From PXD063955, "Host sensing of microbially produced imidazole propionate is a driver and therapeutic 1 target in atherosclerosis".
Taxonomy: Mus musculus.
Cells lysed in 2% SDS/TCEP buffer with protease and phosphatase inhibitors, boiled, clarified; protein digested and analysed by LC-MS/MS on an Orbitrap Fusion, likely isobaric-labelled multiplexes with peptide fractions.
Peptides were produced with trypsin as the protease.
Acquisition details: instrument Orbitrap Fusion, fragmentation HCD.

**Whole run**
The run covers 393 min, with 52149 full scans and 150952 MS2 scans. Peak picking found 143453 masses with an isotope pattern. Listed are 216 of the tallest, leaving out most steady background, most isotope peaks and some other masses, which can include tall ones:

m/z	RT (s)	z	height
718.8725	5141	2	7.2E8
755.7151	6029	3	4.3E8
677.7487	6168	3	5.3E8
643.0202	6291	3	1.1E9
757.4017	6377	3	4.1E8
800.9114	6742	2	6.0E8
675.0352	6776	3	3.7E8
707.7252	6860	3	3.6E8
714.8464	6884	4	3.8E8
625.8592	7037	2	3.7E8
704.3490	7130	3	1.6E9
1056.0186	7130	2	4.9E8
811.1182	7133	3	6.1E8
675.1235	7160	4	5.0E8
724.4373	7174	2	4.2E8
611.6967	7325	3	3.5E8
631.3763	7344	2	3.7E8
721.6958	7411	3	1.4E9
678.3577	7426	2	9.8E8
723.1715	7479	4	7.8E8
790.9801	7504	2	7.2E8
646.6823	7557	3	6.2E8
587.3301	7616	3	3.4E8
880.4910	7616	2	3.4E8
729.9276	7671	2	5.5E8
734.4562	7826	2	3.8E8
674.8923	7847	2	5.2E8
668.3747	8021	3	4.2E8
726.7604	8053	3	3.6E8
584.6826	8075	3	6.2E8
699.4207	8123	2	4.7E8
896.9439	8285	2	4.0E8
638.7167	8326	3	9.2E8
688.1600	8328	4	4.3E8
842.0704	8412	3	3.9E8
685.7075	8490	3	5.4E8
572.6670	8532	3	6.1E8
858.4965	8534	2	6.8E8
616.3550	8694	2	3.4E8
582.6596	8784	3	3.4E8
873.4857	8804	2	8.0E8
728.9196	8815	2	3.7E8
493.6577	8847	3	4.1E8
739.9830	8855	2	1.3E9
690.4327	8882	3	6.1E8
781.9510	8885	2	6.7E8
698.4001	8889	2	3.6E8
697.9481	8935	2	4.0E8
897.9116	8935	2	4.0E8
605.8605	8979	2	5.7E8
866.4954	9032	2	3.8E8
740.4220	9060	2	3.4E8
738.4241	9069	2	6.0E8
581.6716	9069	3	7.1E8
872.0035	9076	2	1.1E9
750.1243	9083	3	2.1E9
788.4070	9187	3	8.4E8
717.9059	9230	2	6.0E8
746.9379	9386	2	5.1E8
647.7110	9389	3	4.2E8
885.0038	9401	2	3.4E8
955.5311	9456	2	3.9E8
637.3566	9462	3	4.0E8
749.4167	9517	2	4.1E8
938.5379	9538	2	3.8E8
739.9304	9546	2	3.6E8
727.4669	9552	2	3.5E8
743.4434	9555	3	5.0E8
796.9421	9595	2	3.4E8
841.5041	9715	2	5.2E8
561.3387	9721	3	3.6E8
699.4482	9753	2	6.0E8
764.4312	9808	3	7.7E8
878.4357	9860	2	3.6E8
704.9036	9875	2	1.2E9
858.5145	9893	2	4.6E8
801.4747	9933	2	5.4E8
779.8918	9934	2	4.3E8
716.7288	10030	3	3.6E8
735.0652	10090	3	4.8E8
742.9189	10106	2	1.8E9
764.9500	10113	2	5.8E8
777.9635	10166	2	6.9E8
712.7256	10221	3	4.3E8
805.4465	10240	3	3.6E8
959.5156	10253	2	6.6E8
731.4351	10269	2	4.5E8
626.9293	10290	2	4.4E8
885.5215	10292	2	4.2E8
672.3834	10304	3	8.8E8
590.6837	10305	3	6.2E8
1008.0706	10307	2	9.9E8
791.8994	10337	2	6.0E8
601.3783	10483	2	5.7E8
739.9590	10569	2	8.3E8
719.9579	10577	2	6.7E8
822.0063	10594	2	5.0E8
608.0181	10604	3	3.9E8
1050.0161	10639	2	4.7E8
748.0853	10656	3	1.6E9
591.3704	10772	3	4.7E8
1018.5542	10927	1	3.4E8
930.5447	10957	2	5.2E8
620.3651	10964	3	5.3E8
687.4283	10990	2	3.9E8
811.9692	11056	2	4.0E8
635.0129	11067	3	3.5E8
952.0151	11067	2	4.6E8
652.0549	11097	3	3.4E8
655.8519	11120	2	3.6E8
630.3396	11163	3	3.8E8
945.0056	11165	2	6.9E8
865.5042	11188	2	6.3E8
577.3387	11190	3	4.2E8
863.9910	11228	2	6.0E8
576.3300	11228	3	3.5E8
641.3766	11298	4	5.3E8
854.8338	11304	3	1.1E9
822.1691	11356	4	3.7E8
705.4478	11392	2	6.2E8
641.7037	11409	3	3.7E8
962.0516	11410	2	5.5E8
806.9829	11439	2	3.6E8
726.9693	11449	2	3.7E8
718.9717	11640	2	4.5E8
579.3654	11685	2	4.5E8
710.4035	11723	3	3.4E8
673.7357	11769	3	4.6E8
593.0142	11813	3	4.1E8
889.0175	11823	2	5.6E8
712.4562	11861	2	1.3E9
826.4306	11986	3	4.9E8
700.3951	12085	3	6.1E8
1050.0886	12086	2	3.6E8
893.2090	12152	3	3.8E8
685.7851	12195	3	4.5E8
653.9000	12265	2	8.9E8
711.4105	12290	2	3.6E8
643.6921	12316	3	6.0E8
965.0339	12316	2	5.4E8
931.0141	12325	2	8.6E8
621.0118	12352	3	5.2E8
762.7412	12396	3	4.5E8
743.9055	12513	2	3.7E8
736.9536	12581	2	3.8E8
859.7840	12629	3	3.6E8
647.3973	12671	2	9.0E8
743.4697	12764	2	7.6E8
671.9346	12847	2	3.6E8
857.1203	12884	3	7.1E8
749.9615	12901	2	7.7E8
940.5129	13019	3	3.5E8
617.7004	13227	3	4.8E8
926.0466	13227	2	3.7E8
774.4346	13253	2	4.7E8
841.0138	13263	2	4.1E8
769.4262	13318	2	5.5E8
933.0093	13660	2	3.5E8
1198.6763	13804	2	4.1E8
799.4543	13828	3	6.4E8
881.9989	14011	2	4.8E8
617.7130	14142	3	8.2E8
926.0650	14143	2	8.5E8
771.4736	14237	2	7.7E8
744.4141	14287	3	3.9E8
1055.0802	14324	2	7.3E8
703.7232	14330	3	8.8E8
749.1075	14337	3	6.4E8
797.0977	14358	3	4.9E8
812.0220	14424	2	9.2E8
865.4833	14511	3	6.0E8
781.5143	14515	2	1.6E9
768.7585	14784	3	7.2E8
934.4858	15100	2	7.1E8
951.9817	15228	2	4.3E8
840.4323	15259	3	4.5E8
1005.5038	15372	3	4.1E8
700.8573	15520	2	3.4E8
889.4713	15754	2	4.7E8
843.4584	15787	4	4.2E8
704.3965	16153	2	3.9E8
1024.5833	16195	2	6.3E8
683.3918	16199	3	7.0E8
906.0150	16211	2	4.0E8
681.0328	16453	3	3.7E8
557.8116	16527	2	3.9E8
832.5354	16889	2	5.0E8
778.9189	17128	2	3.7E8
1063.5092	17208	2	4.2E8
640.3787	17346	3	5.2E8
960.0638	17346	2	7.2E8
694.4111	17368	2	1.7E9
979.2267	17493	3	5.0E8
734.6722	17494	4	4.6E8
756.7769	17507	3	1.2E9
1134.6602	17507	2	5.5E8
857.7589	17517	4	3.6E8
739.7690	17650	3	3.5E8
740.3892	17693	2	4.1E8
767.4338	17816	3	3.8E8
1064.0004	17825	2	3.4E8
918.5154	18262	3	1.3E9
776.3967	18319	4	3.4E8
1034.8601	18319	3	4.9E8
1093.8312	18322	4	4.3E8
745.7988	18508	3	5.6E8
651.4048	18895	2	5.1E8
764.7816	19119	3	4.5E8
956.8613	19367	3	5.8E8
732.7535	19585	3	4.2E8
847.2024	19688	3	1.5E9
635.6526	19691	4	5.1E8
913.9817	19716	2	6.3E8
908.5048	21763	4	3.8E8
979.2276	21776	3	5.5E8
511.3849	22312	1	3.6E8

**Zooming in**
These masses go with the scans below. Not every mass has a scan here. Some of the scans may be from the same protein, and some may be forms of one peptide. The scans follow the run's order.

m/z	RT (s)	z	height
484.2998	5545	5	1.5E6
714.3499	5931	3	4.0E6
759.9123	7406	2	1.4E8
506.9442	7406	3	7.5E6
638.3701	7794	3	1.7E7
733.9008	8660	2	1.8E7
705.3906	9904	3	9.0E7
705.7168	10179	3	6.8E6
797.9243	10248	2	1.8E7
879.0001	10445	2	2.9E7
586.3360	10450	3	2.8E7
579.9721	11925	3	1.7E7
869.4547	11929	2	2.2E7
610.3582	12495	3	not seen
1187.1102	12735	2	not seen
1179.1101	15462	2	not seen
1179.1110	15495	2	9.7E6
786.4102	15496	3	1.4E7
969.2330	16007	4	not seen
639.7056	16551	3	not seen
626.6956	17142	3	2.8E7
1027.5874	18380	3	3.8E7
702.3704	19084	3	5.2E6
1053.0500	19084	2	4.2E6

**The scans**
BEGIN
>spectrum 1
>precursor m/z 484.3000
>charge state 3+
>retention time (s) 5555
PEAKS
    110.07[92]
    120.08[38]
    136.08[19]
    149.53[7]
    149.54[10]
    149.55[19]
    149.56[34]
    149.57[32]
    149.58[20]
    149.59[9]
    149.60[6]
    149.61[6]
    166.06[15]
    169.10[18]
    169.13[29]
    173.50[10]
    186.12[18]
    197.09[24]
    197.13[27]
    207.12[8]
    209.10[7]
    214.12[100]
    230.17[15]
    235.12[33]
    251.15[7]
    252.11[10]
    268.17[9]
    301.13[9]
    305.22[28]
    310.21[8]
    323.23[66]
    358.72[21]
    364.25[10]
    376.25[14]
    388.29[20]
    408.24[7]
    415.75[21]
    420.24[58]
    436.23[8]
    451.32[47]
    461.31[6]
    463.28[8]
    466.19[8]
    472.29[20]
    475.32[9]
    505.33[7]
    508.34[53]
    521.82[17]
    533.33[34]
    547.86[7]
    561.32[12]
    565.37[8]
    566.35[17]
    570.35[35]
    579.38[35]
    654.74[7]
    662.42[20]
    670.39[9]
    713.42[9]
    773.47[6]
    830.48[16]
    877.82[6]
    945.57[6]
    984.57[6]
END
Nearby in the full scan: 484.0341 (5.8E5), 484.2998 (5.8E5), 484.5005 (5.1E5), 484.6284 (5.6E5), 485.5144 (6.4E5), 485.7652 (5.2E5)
Assignments: none made
Best hit: unidentified

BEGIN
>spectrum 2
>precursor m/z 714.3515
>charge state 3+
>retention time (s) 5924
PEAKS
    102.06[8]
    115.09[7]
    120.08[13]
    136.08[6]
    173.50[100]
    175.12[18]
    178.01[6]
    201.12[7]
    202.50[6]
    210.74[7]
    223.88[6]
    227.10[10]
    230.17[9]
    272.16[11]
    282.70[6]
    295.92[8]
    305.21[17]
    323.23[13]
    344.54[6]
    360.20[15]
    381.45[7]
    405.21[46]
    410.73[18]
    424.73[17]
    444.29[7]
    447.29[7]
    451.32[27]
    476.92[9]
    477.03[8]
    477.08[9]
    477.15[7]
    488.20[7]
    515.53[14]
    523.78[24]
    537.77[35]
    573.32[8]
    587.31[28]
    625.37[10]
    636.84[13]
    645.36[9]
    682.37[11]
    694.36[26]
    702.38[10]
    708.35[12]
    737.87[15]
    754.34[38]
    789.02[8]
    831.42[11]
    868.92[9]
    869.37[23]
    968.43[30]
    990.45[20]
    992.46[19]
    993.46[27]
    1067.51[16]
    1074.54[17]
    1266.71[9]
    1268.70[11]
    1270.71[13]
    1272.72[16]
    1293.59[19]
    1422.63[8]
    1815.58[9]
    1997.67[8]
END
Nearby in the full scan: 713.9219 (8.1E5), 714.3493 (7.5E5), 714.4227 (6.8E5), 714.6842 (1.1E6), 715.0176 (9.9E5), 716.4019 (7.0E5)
Assignments: {"102.06": "immonium E", "120.08": "immonium F", "175.12": "y1", "227.10": "internal-EP", "305.21": "whole tag", "360.20": "b3^2", "405.21": "y3", "424.73": "b4^2", "537.77": "b6^2", "587.31": "b7^2", "636.84": "b8^2", "694.36": "b9^2", "702.38": "b3-NH3", "708.35": "p-H2O^3", "737.87": "b10^2", "754.34": "y6", "831.42": "b4-NH3", "868.92": "b12^2", "869.37": "y7", "968.43": "y8", "1067.51": "y9", "1074.54": "b6", "1293.59": "y11", "1422.63": "y12"}
Best hit: [TMTpro]-REEEPEVVDSFDTER, 99%
From: Large ribosomal subunit protein mL55 (Mrpl55, Q9CZ83)

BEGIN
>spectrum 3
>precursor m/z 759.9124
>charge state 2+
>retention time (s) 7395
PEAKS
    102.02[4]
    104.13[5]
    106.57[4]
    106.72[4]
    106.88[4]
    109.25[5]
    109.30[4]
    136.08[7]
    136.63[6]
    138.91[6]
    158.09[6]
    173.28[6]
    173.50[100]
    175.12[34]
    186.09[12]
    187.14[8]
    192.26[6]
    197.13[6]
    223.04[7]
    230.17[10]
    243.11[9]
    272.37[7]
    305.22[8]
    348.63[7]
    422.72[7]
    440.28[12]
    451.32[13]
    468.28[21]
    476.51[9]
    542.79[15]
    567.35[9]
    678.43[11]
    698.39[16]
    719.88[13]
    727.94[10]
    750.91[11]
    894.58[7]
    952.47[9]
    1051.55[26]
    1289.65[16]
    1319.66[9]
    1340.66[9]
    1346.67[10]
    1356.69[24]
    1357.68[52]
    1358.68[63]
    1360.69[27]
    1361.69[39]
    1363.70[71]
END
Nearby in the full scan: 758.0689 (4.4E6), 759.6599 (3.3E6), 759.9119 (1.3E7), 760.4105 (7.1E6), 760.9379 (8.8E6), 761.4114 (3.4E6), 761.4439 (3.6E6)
Assignments: {"136.08": "immonium Y", "158.09": "y1-NH3", "175.12": "y1", "305.22": "whole tag", "440.28": "a1", "468.28": "b1", "567.35": "b2", "698.39": "b3", "750.91": "p-H2O^2", "1051.55": "y9"}
Best hit: [TMTpro]-YVMTTTTLER, 90%
From: Eukaryotic translation initiation factor 2 subunit 1 (Eif2s1, Q6ZWX6)

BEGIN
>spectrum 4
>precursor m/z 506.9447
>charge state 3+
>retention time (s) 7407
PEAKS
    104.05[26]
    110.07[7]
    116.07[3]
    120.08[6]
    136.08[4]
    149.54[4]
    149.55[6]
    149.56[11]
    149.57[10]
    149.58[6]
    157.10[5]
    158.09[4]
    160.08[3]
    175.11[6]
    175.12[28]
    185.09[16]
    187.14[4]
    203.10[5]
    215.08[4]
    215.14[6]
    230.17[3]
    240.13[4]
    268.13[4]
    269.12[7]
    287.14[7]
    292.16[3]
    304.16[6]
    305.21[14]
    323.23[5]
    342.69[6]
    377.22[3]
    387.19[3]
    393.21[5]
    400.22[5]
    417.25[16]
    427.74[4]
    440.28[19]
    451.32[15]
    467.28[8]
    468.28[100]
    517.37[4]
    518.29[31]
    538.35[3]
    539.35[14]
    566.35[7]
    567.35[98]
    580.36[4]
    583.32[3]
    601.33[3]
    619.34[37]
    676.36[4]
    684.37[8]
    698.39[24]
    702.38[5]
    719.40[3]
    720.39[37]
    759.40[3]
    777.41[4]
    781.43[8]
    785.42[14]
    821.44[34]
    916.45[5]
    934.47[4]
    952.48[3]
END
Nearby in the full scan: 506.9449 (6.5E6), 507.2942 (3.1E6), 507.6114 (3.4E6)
The same neutral mass as scan 3, at another charge and at about the same time. The peaks in common include that scan's b1, b2, b3 and y1.
Assignments: {"104.05": "immonium M", "136.08": "immonium Y", "158.09": "y1-NH3", "175.11": "internal-TT-CO", "175.12": "y1", "185.09": "internal-TT-H2O", "187.14": "internal-TL-CO", "203.10": "internal-TT", "215.14": "internal-TL", "287.14": "y2-NH3", "304.16": "y2", "305.21": "whole tag", "400.22": "y3-NH3", "417.25": "y3", "440.28": "a1", "468.28": "b1", "518.29": "y4", "539.35": "a2", "567.35": "b2", "601.33": "y5-H2O", "619.34": "y5", "698.39": "b3", "702.38": "y6-H2O", "720.39": "y6", "781.43": "b4-H2O", "821.44": "y7", "934.47": "y8-H2O", "952.48": "y8"}
Best hit: [TMTpro]-YVMTTTTLER, 99%
From: Eukaryotic translation initiation factor 2 subunit 1 (Eif2s1, Q6ZWX6)

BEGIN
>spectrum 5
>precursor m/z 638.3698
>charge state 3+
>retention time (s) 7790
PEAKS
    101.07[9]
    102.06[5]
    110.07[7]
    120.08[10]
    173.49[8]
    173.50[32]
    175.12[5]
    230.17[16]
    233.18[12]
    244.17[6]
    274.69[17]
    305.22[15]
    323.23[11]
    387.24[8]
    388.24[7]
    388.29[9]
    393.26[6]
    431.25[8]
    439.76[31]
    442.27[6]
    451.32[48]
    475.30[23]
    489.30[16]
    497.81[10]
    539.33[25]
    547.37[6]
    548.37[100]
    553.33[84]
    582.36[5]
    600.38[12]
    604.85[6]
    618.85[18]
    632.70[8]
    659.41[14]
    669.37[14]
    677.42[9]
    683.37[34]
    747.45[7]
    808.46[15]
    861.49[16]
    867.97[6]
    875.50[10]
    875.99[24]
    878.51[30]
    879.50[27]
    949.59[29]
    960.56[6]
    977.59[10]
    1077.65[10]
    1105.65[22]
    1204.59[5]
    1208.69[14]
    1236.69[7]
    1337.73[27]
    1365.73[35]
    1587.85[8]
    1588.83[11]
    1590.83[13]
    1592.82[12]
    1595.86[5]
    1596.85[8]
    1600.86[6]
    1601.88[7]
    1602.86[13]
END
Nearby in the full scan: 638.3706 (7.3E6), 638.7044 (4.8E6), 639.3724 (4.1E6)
Assignments: {"101.07": "immonium Q", "102.06": "immonium E", "120.08": "immonium F", "274.69": "y2^2", "305.22": "whole tag", "431.25": "b5-NH3^2", "439.76": "b5^2", "451.32": "y1", "489.30": "b6^2", "548.37": "y2", "553.33": "b7^2", "600.38": "b3-NH3", "618.85": "b8^2", "632.70": "p-NH3^3", "659.41": "y3-H2O", "677.42": "y3", "683.37": "b9^2", "747.45": "b4-NH3", "808.46": "y4", "861.49": "b5-NH3", "949.59": "a6", "960.56": "b6-NH3", "977.59": "b6", "1077.65": "a7", "1105.65": "b7", "1208.69": "a8", "1236.69": "b8", "1337.73": "a9", "1365.73": "b9"}
Best hit: [TMTpro]-RGVFNVQMEPK[TMTpro], 99%
From: Eukaryotic translation initiation factor 2 subunit 1 (Eif2s1, Q6ZWX6)

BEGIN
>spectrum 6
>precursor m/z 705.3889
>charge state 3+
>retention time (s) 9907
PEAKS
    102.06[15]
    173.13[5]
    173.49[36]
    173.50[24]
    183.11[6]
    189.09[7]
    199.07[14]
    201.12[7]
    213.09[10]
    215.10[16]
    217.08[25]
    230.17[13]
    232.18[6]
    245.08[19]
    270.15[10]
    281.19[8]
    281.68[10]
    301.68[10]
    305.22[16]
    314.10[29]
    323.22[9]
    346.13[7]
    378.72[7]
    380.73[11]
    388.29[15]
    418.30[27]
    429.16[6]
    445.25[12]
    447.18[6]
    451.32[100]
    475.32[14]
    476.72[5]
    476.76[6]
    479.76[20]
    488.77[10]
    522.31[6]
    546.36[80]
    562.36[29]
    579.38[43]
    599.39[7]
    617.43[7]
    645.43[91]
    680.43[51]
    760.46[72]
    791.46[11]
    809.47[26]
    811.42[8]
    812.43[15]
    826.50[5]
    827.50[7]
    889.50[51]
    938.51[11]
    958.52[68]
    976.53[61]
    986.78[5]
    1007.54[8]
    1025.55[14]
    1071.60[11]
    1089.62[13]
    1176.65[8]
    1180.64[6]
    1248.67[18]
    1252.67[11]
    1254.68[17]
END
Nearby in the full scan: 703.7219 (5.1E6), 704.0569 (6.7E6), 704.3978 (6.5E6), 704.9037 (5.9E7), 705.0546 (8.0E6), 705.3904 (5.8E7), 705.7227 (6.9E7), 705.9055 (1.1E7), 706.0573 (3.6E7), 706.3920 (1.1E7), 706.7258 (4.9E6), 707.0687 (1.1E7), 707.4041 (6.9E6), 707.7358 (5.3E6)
Assignments: {"102.06": "immonium E", "173.13": "internal-SL-CO", "183.11": "internal-SL-H2O", "189.09": "internal-ES-CO", "199.07": "internal-ES-H2O", "201.12": "internal-SL", "215.10": "internal-VD", "217.08": "internal-ES", "245.08": "internal-DE", "281.68": "y2-NH3^2", "305.22": "whole tag", "346.13": "internal-SEE", "418.30": "b1", "447.18": "internal-SEET", "451.32": "y1", "475.32": "b2", "546.36": "b3", "562.36": "y2-NH3", "579.38": "y2", "617.43": "a4", "645.43": "b4", "680.43": "y3", "760.46": "b5", "791.46": "y4-H2O", "809.47": "y4", "811.42": "y12-H2O^2", "889.50": "b6", "938.51": "y5", "958.52": "b7-H2O", "976.53": "b7", "1007.54": "y6-H2O", "1025.55": "y6", "1071.60": "b8-H2O", "1089.62": "b8", "1176.65": "b9"}
Best hit: [TMTpro]-LGAVDESLSEETQK[TMTpro], 99%
From: ERO1-like protein alpha (Ero1a, Q8R180)

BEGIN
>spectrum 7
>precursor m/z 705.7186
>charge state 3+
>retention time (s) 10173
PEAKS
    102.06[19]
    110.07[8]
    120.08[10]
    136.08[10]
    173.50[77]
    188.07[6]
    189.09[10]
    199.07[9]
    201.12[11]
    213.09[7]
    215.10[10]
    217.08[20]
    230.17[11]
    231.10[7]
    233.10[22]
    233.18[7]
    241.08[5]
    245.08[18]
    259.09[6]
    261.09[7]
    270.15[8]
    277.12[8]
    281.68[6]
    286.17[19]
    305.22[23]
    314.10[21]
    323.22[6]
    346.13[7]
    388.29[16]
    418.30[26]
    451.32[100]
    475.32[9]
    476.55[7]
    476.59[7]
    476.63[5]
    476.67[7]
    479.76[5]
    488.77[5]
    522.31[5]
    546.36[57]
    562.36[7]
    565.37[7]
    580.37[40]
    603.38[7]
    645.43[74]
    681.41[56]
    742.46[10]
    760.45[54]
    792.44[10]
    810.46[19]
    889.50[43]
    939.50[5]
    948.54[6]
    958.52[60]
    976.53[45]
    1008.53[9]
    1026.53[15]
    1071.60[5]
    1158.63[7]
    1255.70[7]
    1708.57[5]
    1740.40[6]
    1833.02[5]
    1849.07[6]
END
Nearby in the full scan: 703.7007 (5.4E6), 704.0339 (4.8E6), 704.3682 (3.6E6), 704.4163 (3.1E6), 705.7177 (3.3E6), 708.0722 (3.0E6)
Compared with scan 6, the neutral mass is about 0.99 Da heavier. The peaks in common include scan 6's b1, b2, b3, b4, b5, b6, b7 and y1. Moved by the same mass: scan 6's y2 to 580.37, y3 to 681.41, y4 to 810.46, y5 to 939.50, y6 to 1026.53.
Assignments: {"102.06": "immonium E", "189.09": "internal-ES-CO", "199.07": "internal-ES-H2O", "201.12": "internal-SL", "213.09": "internal-ET-H2O", "215.10": "internal-VD", "217.08": "internal-ES", "231.10": "internal-ET", "241.08": "internal-EE-H2O", "245.08": "internal-DE", "259.09": "internal-EE", "305.22": "whole tag", "346.13": "internal-SEE", "418.30": "b1", "451.32": "y1", "475.32": "b2", "546.36": "b3", "562.36": "y2-H2O", "580.37": "y2", "645.43": "b4", "681.41": "y3", "760.45": "b5", "792.44": "y4-H2O", "810.46": "y4", "889.50": "b6", "939.50": "y5", "948.54": "a7", "958.52": "b7-H2O", "976.53": "b7", "1008.53": "y6-H2O", "1026.53": "y6", "1071.60": "b8-H2O", "1158.63": "b9-H2O"}
Best hit: [TMTpro]-LGAVDESLSEETQ[Deamidated]K[TMTpro], 99%
From: ERO1-like protein alpha (Ero1a, Q8R180)

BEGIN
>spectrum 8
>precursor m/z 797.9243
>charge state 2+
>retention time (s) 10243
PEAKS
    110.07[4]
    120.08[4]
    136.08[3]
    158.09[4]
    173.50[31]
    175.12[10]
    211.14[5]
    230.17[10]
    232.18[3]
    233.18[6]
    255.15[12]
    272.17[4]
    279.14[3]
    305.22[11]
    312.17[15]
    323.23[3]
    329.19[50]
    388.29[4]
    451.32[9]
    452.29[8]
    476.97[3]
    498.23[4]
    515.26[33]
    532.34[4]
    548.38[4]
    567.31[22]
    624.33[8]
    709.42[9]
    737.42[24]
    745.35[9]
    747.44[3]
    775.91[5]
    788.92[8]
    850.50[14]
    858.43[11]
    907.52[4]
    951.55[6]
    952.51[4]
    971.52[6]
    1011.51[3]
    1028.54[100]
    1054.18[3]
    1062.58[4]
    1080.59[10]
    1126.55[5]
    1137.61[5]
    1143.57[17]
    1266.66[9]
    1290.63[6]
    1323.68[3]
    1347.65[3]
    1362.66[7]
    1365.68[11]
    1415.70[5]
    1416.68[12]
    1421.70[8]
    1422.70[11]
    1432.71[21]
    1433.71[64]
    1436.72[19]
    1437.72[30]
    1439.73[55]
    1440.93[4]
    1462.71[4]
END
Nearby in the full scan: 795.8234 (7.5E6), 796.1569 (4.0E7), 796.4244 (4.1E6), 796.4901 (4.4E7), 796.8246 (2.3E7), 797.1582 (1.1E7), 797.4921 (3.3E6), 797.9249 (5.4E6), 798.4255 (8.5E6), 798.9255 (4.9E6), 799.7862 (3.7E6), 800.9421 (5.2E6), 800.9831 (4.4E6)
Assignments: {"120.08": "immonium F", "158.09": "y1-NH3", "175.12": "y1", "255.15": "y2-NH3", "272.17": "y2", "305.22": "whole tag", "312.17": "y3-NH3", "329.19": "y3", "452.29": "b1", "498.23": "y5-NH3", "515.26": "y5", "567.31": "b2", "624.33": "b3", "709.42": "a4", "737.42": "b4", "745.35": "y7", "788.92": "p-H2O^2", "850.50": "b5", "858.43": "y8", "951.55": "b6", "971.52": "y9", "1011.51": "y10-NH3", "1028.54": "y10", "1062.58": "b7-H2O", "1080.59": "b7", "1126.55": "y11-NH3", "1137.61": "b8", "1143.57": "y11", "1266.66": "b9", "1323.68": "b10"}
Best hit: [TMTpro]-FDGILTEGEGPR, 99%
From: ERO1-like protein alpha (Ero1a, Q8R180)

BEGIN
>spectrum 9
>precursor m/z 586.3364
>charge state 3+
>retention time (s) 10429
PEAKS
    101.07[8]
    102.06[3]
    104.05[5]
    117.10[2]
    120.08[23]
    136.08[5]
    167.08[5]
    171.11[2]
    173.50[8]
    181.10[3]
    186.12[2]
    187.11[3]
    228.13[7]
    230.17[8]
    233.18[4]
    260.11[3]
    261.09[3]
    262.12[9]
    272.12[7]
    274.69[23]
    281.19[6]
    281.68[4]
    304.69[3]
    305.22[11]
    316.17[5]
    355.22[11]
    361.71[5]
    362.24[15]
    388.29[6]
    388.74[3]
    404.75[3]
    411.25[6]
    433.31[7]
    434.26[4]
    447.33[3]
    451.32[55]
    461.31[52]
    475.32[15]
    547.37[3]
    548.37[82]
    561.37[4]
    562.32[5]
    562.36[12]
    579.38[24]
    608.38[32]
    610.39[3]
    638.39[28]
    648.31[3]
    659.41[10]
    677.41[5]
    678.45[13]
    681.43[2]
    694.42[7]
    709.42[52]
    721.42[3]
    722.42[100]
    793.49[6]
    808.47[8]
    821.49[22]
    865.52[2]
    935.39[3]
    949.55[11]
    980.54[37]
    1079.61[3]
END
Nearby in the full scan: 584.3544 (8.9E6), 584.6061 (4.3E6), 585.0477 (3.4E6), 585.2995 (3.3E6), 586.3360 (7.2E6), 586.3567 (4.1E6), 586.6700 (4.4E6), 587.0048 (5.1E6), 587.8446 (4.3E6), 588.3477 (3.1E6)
Relative to scan 5, this peptide measures about 156.10 Da lighter. Recurring here: that scan's y1, y2, y2^2 and y3. Moved by the same mass: that scan's b6 to 821.49 (b5 here), b7 to 949.55 (b6 here).
Assignments: {"101.07": "immonium Q", "102.06": "immonium E", "104.05": "immonium M", "120.08": "immonium F", "228.13": "internal-VQ", "260.11": "internal-QM", "261.09": "internal-ME", "262.12": "internal-FN", "274.69": "y2^2", "305.22": "whole tag", "362.24": "b1", "433.31": "a2", "451.32": "y1", "461.31": "b2", "548.37": "y2", "608.38": "b3", "659.41": "y3-H2O", "677.41": "y3", "694.42": "a4", "722.42": "b4", "793.49": "a5", "821.49": "b5", "949.55": "b6"}
Best hit: [TMTpro]-GVFNVQMEPK[TMTpro], 99%
From: Eukaryotic translation initiation factor 2 subunit 1 (Eif2s1, Q6ZWX6)

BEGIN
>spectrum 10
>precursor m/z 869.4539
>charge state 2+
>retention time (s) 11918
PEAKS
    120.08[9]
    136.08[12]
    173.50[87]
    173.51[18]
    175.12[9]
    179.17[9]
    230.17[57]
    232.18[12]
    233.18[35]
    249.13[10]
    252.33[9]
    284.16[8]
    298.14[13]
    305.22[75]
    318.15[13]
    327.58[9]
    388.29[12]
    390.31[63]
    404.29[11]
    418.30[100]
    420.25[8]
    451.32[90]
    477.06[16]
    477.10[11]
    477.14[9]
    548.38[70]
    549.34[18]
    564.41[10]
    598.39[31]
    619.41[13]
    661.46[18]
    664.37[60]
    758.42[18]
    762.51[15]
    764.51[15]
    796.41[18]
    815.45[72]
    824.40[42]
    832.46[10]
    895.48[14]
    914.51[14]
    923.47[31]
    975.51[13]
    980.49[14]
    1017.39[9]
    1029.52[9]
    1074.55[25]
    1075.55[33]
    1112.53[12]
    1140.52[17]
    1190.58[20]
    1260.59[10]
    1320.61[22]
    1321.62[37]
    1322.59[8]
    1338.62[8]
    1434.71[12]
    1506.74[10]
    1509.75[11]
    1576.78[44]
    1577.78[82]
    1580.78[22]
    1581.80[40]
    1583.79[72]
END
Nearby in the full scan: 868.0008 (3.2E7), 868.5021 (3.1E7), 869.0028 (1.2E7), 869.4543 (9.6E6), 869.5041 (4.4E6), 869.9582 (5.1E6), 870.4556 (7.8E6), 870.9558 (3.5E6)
Assignments: {"120.08": "immonium F", "305.22": "whole tag", "390.31": "a1", "418.30": "b1", "451.32": "y1", "549.34": "b2", "598.39": "y2", "664.37": "b3", "758.42": "y3", "796.41": "a4", "815.45": "y4", "824.40": "b4", "895.48": "a5", "914.51": "y5", "923.47": "b5", "980.49": "b6", "1074.55": "y6", "1075.55": "y6 iso1", "1112.53": "a7", "1140.52": "b7", "1320.61": "y8"}
Best hit: [TMTpro]-IMDC[Carbamidomethyl]VGC[Carbamidomethyl]FK[TMTpro], 99%
From: ERO1-like protein alpha (Ero1a, Q8R180)

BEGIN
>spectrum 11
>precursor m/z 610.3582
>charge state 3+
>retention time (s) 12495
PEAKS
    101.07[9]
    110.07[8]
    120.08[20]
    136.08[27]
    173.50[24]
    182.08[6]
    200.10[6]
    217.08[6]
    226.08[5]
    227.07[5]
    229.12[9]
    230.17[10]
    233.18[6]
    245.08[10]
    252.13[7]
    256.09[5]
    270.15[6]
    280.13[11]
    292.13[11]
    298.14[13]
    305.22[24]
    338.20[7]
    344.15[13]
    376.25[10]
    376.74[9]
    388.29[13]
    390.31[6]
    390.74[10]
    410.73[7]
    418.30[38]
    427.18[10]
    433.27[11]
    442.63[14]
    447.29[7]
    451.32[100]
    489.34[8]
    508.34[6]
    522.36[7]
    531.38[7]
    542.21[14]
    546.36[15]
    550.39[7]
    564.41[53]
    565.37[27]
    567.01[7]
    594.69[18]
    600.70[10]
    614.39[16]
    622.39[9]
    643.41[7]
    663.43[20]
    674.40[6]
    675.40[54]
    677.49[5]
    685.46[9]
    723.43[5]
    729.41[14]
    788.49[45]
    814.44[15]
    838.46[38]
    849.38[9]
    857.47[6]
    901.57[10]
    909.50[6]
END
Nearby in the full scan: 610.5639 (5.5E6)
Assignments: {"101.07": "immonium Q", "136.08": "immonium Y", "305.22": "whole tag", "433.27": "b1", "451.32": "y1", "546.36": "b2", "614.39": "y2", "675.40": "b3", "729.41": "y3", "788.49": "b4", "857.47": "y4", "901.57": "b5"}
Best hit: [TMTpro]-QLELLAQDYK[TMTpro], 90%
From: Mitofusin-2 (Mfn2, Q80U63)

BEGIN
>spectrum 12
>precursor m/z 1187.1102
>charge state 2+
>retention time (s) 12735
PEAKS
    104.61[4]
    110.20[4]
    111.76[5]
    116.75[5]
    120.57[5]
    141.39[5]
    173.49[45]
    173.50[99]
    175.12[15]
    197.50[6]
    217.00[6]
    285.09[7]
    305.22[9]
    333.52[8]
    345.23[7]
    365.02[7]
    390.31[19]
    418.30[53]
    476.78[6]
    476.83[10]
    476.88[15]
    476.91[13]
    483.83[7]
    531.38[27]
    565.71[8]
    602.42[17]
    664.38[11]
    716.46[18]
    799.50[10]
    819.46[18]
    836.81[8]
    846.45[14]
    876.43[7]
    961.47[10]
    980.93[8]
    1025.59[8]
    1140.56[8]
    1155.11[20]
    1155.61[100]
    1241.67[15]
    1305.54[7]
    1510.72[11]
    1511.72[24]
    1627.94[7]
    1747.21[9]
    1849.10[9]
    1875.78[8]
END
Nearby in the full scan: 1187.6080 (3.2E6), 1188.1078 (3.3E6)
Assignments: {"175.12": "y1", "305.22": "whole tag", "390.31": "a1", "418.30": "b1", "531.38": "b2", "602.42": "b3", "664.38": "y5", "716.46": "b4", "799.50": "b5-CH4SO", "1140.56": "y9", "1155.11": "p-CH4SO^2", "1510.72": "y13"}
Best hit: [TMTpro]-LIANM[Oxidation]PESGPSYEFQLTR, 90%
From: ERO1-like protein alpha (Ero1a, Q8R180)

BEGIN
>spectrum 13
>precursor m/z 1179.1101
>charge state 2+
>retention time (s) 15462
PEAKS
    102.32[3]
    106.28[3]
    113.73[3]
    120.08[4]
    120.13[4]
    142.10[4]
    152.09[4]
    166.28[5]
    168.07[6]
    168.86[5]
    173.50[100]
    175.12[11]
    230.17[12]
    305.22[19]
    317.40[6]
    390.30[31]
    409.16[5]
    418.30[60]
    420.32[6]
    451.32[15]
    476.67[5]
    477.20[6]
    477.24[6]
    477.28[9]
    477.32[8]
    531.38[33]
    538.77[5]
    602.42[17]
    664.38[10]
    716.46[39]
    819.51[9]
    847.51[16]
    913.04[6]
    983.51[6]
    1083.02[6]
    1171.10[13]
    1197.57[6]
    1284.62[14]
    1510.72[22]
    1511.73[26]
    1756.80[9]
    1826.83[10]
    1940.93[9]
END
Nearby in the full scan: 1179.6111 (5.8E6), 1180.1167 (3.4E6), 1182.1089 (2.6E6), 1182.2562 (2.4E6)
Against scan 12, this peptide measures about 16.00 Da lighter. The peaks in common include that scan's b1, b2, b3, b4, y1, y5 and y13.
Assignments: {"120.08": "immonium F", "175.12": "y1", "305.22": "whole tag", "390.30": "a1", "418.30": "b1", "477.20": "internal-PSYE", "531.38": "b2", "602.42": "b3", "664.38": "y5", "716.46": "b4", "819.51": "a5", "847.51": "b5", "1284.62": "y11", "1510.72": "y13", "1511.73": "y13 iso1", "1826.83": "y16"}
Best hit: [TMTpro]-LIANMPESGPSYEFQLTR, 99%
From: ERO1-like protein alpha (Ero1a, Q8R180)

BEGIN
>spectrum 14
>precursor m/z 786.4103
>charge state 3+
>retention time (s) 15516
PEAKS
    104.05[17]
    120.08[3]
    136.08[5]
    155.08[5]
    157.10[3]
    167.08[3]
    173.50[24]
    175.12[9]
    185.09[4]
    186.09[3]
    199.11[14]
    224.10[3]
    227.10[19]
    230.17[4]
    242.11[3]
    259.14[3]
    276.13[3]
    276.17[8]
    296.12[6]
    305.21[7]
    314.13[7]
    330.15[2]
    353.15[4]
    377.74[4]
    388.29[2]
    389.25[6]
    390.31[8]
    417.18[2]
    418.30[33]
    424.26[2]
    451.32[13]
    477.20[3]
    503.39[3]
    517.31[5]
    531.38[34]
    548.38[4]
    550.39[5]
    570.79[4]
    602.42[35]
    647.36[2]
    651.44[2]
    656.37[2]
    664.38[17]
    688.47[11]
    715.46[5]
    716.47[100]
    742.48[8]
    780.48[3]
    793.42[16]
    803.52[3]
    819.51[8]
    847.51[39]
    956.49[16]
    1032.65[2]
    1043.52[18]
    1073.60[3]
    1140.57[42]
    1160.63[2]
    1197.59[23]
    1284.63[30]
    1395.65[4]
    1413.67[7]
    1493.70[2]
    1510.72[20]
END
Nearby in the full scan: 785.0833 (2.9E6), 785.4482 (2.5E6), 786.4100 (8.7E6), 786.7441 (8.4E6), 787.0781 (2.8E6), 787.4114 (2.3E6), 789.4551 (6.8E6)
The same neutral mass as scan 13, at another charge. Shared peaks include that scan's b2, b3, b4, b5, y1, y5, y11 and y13.
Assignments: {"104.05": "immonium M", "120.08": "immonium F", "136.08": "immonium Y", "155.08": "internal-GP", "157.10": "internal-PS-CO", "167.08": "internal-PS-H2O", "175.12": "y1", "185.09": "internal-PS", "186.09": "internal-AN", "199.11": "internal-PE-CO", "224.10": "internal-SGP-H2O", "227.10": "internal-PE", "242.11": "internal-SGP", "259.14": "y2-NH3", "276.13": "internal-FQ", "276.17": "y2", "296.12": "internal-PES-H2O", "305.21": "whole tag", "314.13": "internal-PES", "389.25": "y3", "390.31": "a1", "418.30": "b1", "477.20": "internal-PSYE", "503.39": "a2", "517.31": "y4", "531.38": "b2", "570.79": "y9^2", "602.42": "b3", "664.38": "y5", "688.47": "a4", "716.47": "b4", "793.42": "y6", "819.51": "a5", "847.51": "b5", "956.49": "y7", "1043.52": "y8", "1073.60": "b7", "1140.57": "y9", "1160.63": "b8", "1197.59": "y10", "1284.63": "y11", "1395.65": "y12-H2O", "1413.67": "y12", "1493.70": "y13-NH3", "1510.72": "y13"}
Best hit: [TMTpro]-LIANMPESGPSYEFQLTR, 99%
From: ERO1-like protein alpha (Ero1a, Q8R180)

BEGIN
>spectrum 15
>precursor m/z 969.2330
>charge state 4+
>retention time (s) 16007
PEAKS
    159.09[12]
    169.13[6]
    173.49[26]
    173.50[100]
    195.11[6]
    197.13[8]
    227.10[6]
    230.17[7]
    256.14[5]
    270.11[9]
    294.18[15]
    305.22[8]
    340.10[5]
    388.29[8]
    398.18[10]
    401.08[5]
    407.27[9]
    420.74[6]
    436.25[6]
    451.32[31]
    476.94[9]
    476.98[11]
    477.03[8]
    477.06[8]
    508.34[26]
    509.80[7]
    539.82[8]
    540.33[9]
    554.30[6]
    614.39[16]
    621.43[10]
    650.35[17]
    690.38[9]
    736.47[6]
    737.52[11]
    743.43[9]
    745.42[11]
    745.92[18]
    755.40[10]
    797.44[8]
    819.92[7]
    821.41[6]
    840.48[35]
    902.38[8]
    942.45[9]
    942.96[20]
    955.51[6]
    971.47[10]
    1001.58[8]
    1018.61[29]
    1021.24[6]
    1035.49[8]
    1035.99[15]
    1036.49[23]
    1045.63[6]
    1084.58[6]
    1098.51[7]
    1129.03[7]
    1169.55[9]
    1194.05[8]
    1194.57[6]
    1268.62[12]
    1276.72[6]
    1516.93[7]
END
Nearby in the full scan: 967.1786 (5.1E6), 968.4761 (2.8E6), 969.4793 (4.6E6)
Assignments: {"159.09": "immonium W", "270.11": "internal-PGD", "305.22": "whole tag", "398.18": "internal-PWN", "451.32": "y1", "508.34": "y2", "509.80": "y6^2", "621.43": "y3", "902.38": "b8", "1001.58": "y6-NH3", "1018.61": "y6", "1098.51": "b10", "1169.55": "b11", "1268.62": "b12"}
Best hit: [Acetyl]-SGEDSEVRPVAVAEGSSNGSSGSPSPGDTLPWNLGK[TMTpro], 60%; [TMTpro]-K[TMTpro]PEDWDEEMDGEWEPPVIQNPEYK[TMTpro] as its M+1 isotope, 15%; other, 25%
More than one peptide fits the precursor and some of the fragments.
From: Isoform PLEC-0,1C of Plectin (Plec, Q9QXS1-6), if the peptide is right

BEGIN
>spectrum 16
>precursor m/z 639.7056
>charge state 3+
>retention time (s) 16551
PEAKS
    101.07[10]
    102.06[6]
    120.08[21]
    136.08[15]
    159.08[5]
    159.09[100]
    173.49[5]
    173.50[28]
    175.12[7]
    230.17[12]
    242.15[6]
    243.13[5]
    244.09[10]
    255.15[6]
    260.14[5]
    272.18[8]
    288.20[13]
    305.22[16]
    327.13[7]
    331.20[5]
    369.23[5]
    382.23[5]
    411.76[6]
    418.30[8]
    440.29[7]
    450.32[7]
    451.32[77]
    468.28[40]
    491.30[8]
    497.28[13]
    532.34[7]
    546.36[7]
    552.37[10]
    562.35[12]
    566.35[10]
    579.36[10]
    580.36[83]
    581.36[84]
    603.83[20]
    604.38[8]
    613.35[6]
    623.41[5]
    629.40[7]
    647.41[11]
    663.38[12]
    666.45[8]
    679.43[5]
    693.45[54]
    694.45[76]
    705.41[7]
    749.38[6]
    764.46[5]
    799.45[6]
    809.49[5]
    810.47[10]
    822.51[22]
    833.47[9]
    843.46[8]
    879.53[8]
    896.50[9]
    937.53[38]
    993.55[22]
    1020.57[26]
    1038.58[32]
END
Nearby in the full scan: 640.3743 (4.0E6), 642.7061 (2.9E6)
Assignments: {"101.07": "immonium Q", "102.06": "immonium E", "136.08": "immonium Y", "159.09": "immonium W", "242.15": "internal-LQ", "243.13": "internal-LE", "244.09": "internal-QD", "305.22": "whole tag", "440.29": "a1", "451.32": "y1", "468.28": "b1", "562.35": "y2-H2O", "580.36": "y2", "581.36": "b2", "666.45": "a3", "693.45": "y3", "694.45": "b3", "822.51": "b4", "879.53": "y4", "937.53": "b5", "1020.57": "b6-H2O", "1038.58": "b6"}
Best hit: [TMTpro]-YLLQDTWLEK[TMTpro], 99%
From: ERO1-like protein alpha (Ero1a, Q8R180)

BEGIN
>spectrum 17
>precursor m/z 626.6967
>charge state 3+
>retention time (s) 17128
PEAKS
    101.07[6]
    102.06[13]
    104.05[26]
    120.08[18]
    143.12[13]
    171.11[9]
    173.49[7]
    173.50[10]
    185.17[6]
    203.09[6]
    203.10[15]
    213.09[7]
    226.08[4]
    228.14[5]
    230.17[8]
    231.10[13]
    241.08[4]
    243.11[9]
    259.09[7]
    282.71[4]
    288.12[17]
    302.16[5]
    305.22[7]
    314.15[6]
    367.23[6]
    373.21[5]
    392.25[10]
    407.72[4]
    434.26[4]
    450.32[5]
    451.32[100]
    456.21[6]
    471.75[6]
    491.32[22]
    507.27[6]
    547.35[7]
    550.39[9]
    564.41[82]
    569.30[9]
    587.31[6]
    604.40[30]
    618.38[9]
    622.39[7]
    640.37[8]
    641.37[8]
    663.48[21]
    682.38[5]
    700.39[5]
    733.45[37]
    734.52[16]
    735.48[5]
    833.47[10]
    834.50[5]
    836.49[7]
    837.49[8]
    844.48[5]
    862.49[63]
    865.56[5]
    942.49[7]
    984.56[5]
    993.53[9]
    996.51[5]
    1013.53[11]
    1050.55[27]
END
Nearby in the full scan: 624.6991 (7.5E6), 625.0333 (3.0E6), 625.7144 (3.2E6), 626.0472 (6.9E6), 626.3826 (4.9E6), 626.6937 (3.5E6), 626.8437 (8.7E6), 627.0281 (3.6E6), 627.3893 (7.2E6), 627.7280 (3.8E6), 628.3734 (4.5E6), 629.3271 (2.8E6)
Assignments: {"101.07": "immonium Q", "102.06": "immonium E", "104.05": "immonium M", "143.12": "internal-GL-CO", "171.11": "internal-GL", "203.09": "internal-AM", "203.10": "a2", "213.09": "b2-H2O", "228.14": "internal-LN", "231.10": "b2", "243.11": "internal-NQ", "282.71": "y2^2", "288.12": "b3", "302.16": "internal-MAV", "305.22": "whole tag", "314.15": "internal-NQA", "451.32": "y1", "564.41": "y2", "569.30": "b6-H2O", "587.31": "b6", "663.48": "y3", "682.38": "b7-H2O", "700.39": "b7", "734.52": "y4", "865.56": "y5", "942.49": "b9", "996.51": "b10-NH3", "1013.53": "b10"}
Best hit: TEGLSVLNQAMAVIK[TMTpro], 99%
From: Eukaryotic translation initiation factor 2 subunit 1 (Eif2s1, Q6ZWX6)

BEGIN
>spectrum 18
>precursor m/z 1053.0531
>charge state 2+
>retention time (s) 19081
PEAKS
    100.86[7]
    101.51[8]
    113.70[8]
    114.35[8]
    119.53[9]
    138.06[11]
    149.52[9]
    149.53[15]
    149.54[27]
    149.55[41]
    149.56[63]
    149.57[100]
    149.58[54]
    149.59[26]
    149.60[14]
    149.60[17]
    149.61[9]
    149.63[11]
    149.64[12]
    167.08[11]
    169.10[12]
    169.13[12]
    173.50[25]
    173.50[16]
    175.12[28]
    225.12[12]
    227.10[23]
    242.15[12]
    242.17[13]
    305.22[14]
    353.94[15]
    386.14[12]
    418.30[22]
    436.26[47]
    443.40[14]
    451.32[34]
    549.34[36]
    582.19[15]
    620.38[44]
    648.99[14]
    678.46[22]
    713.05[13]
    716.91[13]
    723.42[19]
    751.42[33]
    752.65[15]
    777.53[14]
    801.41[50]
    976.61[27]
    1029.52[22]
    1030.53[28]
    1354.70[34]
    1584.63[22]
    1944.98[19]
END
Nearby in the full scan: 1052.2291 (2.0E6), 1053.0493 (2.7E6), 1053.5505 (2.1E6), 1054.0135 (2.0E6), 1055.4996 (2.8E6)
Assignments: {"175.12": "y1", "305.22": "whole tag", "436.26": "b1", "549.34": "b2", "620.38": "b3", "723.42": "a4", "751.42": "b4", "801.41": "y7", "1029.52": "y9", "1030.53": "y9 iso1", "1354.70": "y12"}
Best hit: [TMTpro]-MLAMPLDLDALSPEER, 90%
From: Large ribosomal subunit protein mL55 (Mrpl55, Q9CZ83)

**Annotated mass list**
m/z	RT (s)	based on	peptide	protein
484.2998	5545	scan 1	unlabelled	-
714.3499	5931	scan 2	[TMTpro]-REEEPEVVDSFDTER	Mrpl55
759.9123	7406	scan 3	[TMTpro]-YVMTTTTLER	Eif2s1
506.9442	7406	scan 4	[TMTpro]-YVMTTTTLER	Eif2s1
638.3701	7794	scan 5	[TMTpro]-RGVFNVQMEPK[TMTpro]	Eif2s1
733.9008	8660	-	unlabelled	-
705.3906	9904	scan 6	[TMTpro]-LGAVDESLSEETQK[TMTpro]	Ero1a
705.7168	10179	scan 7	[TMTpro]-LGAVDESLSEETQ[Deamidated]K[TMTpro]	Ero1a
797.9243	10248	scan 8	[TMTpro]-FDGILTEGEGPR	Ero1a
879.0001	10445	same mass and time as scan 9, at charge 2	[TMTpro]-GVFNVQMEPK[TMTpro]	Eif2s1
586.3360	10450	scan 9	[TMTpro]-GVFNVQMEPK[TMTpro]	Eif2s1
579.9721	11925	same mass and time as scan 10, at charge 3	[TMTpro]-IMDC[Carbamidomethyl]VGC[Carbamidomethyl]FK[TMTpro]	Ero1a
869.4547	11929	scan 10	[TMTpro]-IMDC[Carbamidomethyl]VGC[Carbamidomethyl]FK[TMTpro]	Ero1a
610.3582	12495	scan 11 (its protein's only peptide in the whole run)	[TMTpro]-QLELLAQDYK[TMTpro]	Mfn2 (rests on one peptide)
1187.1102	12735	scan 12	[TMTpro]-LIANM[Oxidation]PESGPSYEFQLTR	Ero1a
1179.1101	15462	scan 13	[TMTpro]-LIANMPESGPSYEFQLTR	Ero1a
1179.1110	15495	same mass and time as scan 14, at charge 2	[TMTpro]-LIANMPESGPSYEFQLTR	Ero1a
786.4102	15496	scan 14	[TMTpro]-LIANMPESGPSYEFQLTR	Ero1a
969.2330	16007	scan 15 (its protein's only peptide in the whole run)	[Acetyl]-SGEDSEVRPVAVAEGSSNGSSGSPSPGDTLPWNLGK[TMTpro] (uncertain)	Plec, if the peptide is right (rests on one peptide)
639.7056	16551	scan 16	[TMTpro]-YLLQDTWLEK[TMTpro]	Ero1a
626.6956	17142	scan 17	TEGLSVLNQAMAVIK[TMTpro]	Eif2s1
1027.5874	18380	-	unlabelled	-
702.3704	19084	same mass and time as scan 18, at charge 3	[TMTpro]-MLAMPLDLDALSPEER	Mrpl55
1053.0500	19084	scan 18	[TMTpro]-MLAMPLDLDALSPEER	Mrpl55

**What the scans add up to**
- Scans 2 and 18: 2 peptides of Large ribosomal subunit protein mL55 (Mrpl55, Q9CZ83). These scans cover residues 73-88 and 103-117 of its 127 residues.
- Scans 3, 4, 5, 9 and 17: 4 peptides of Eukaryotic translation initiation factor 2 subunit 1 (Eif2s1, Q6ZWX6). These scans cover residues 235-259 and 266-276 of its 315 residues.
- Scans 6, 7, 8, 10, 12, 13, 14 and 16: 5 peptides of ERO1-like protein alpha (Ero1a, Q8R180). These scans cover residues 136-149, 262-271, 284-295, 384-392 and 416-433 of its 464 residues.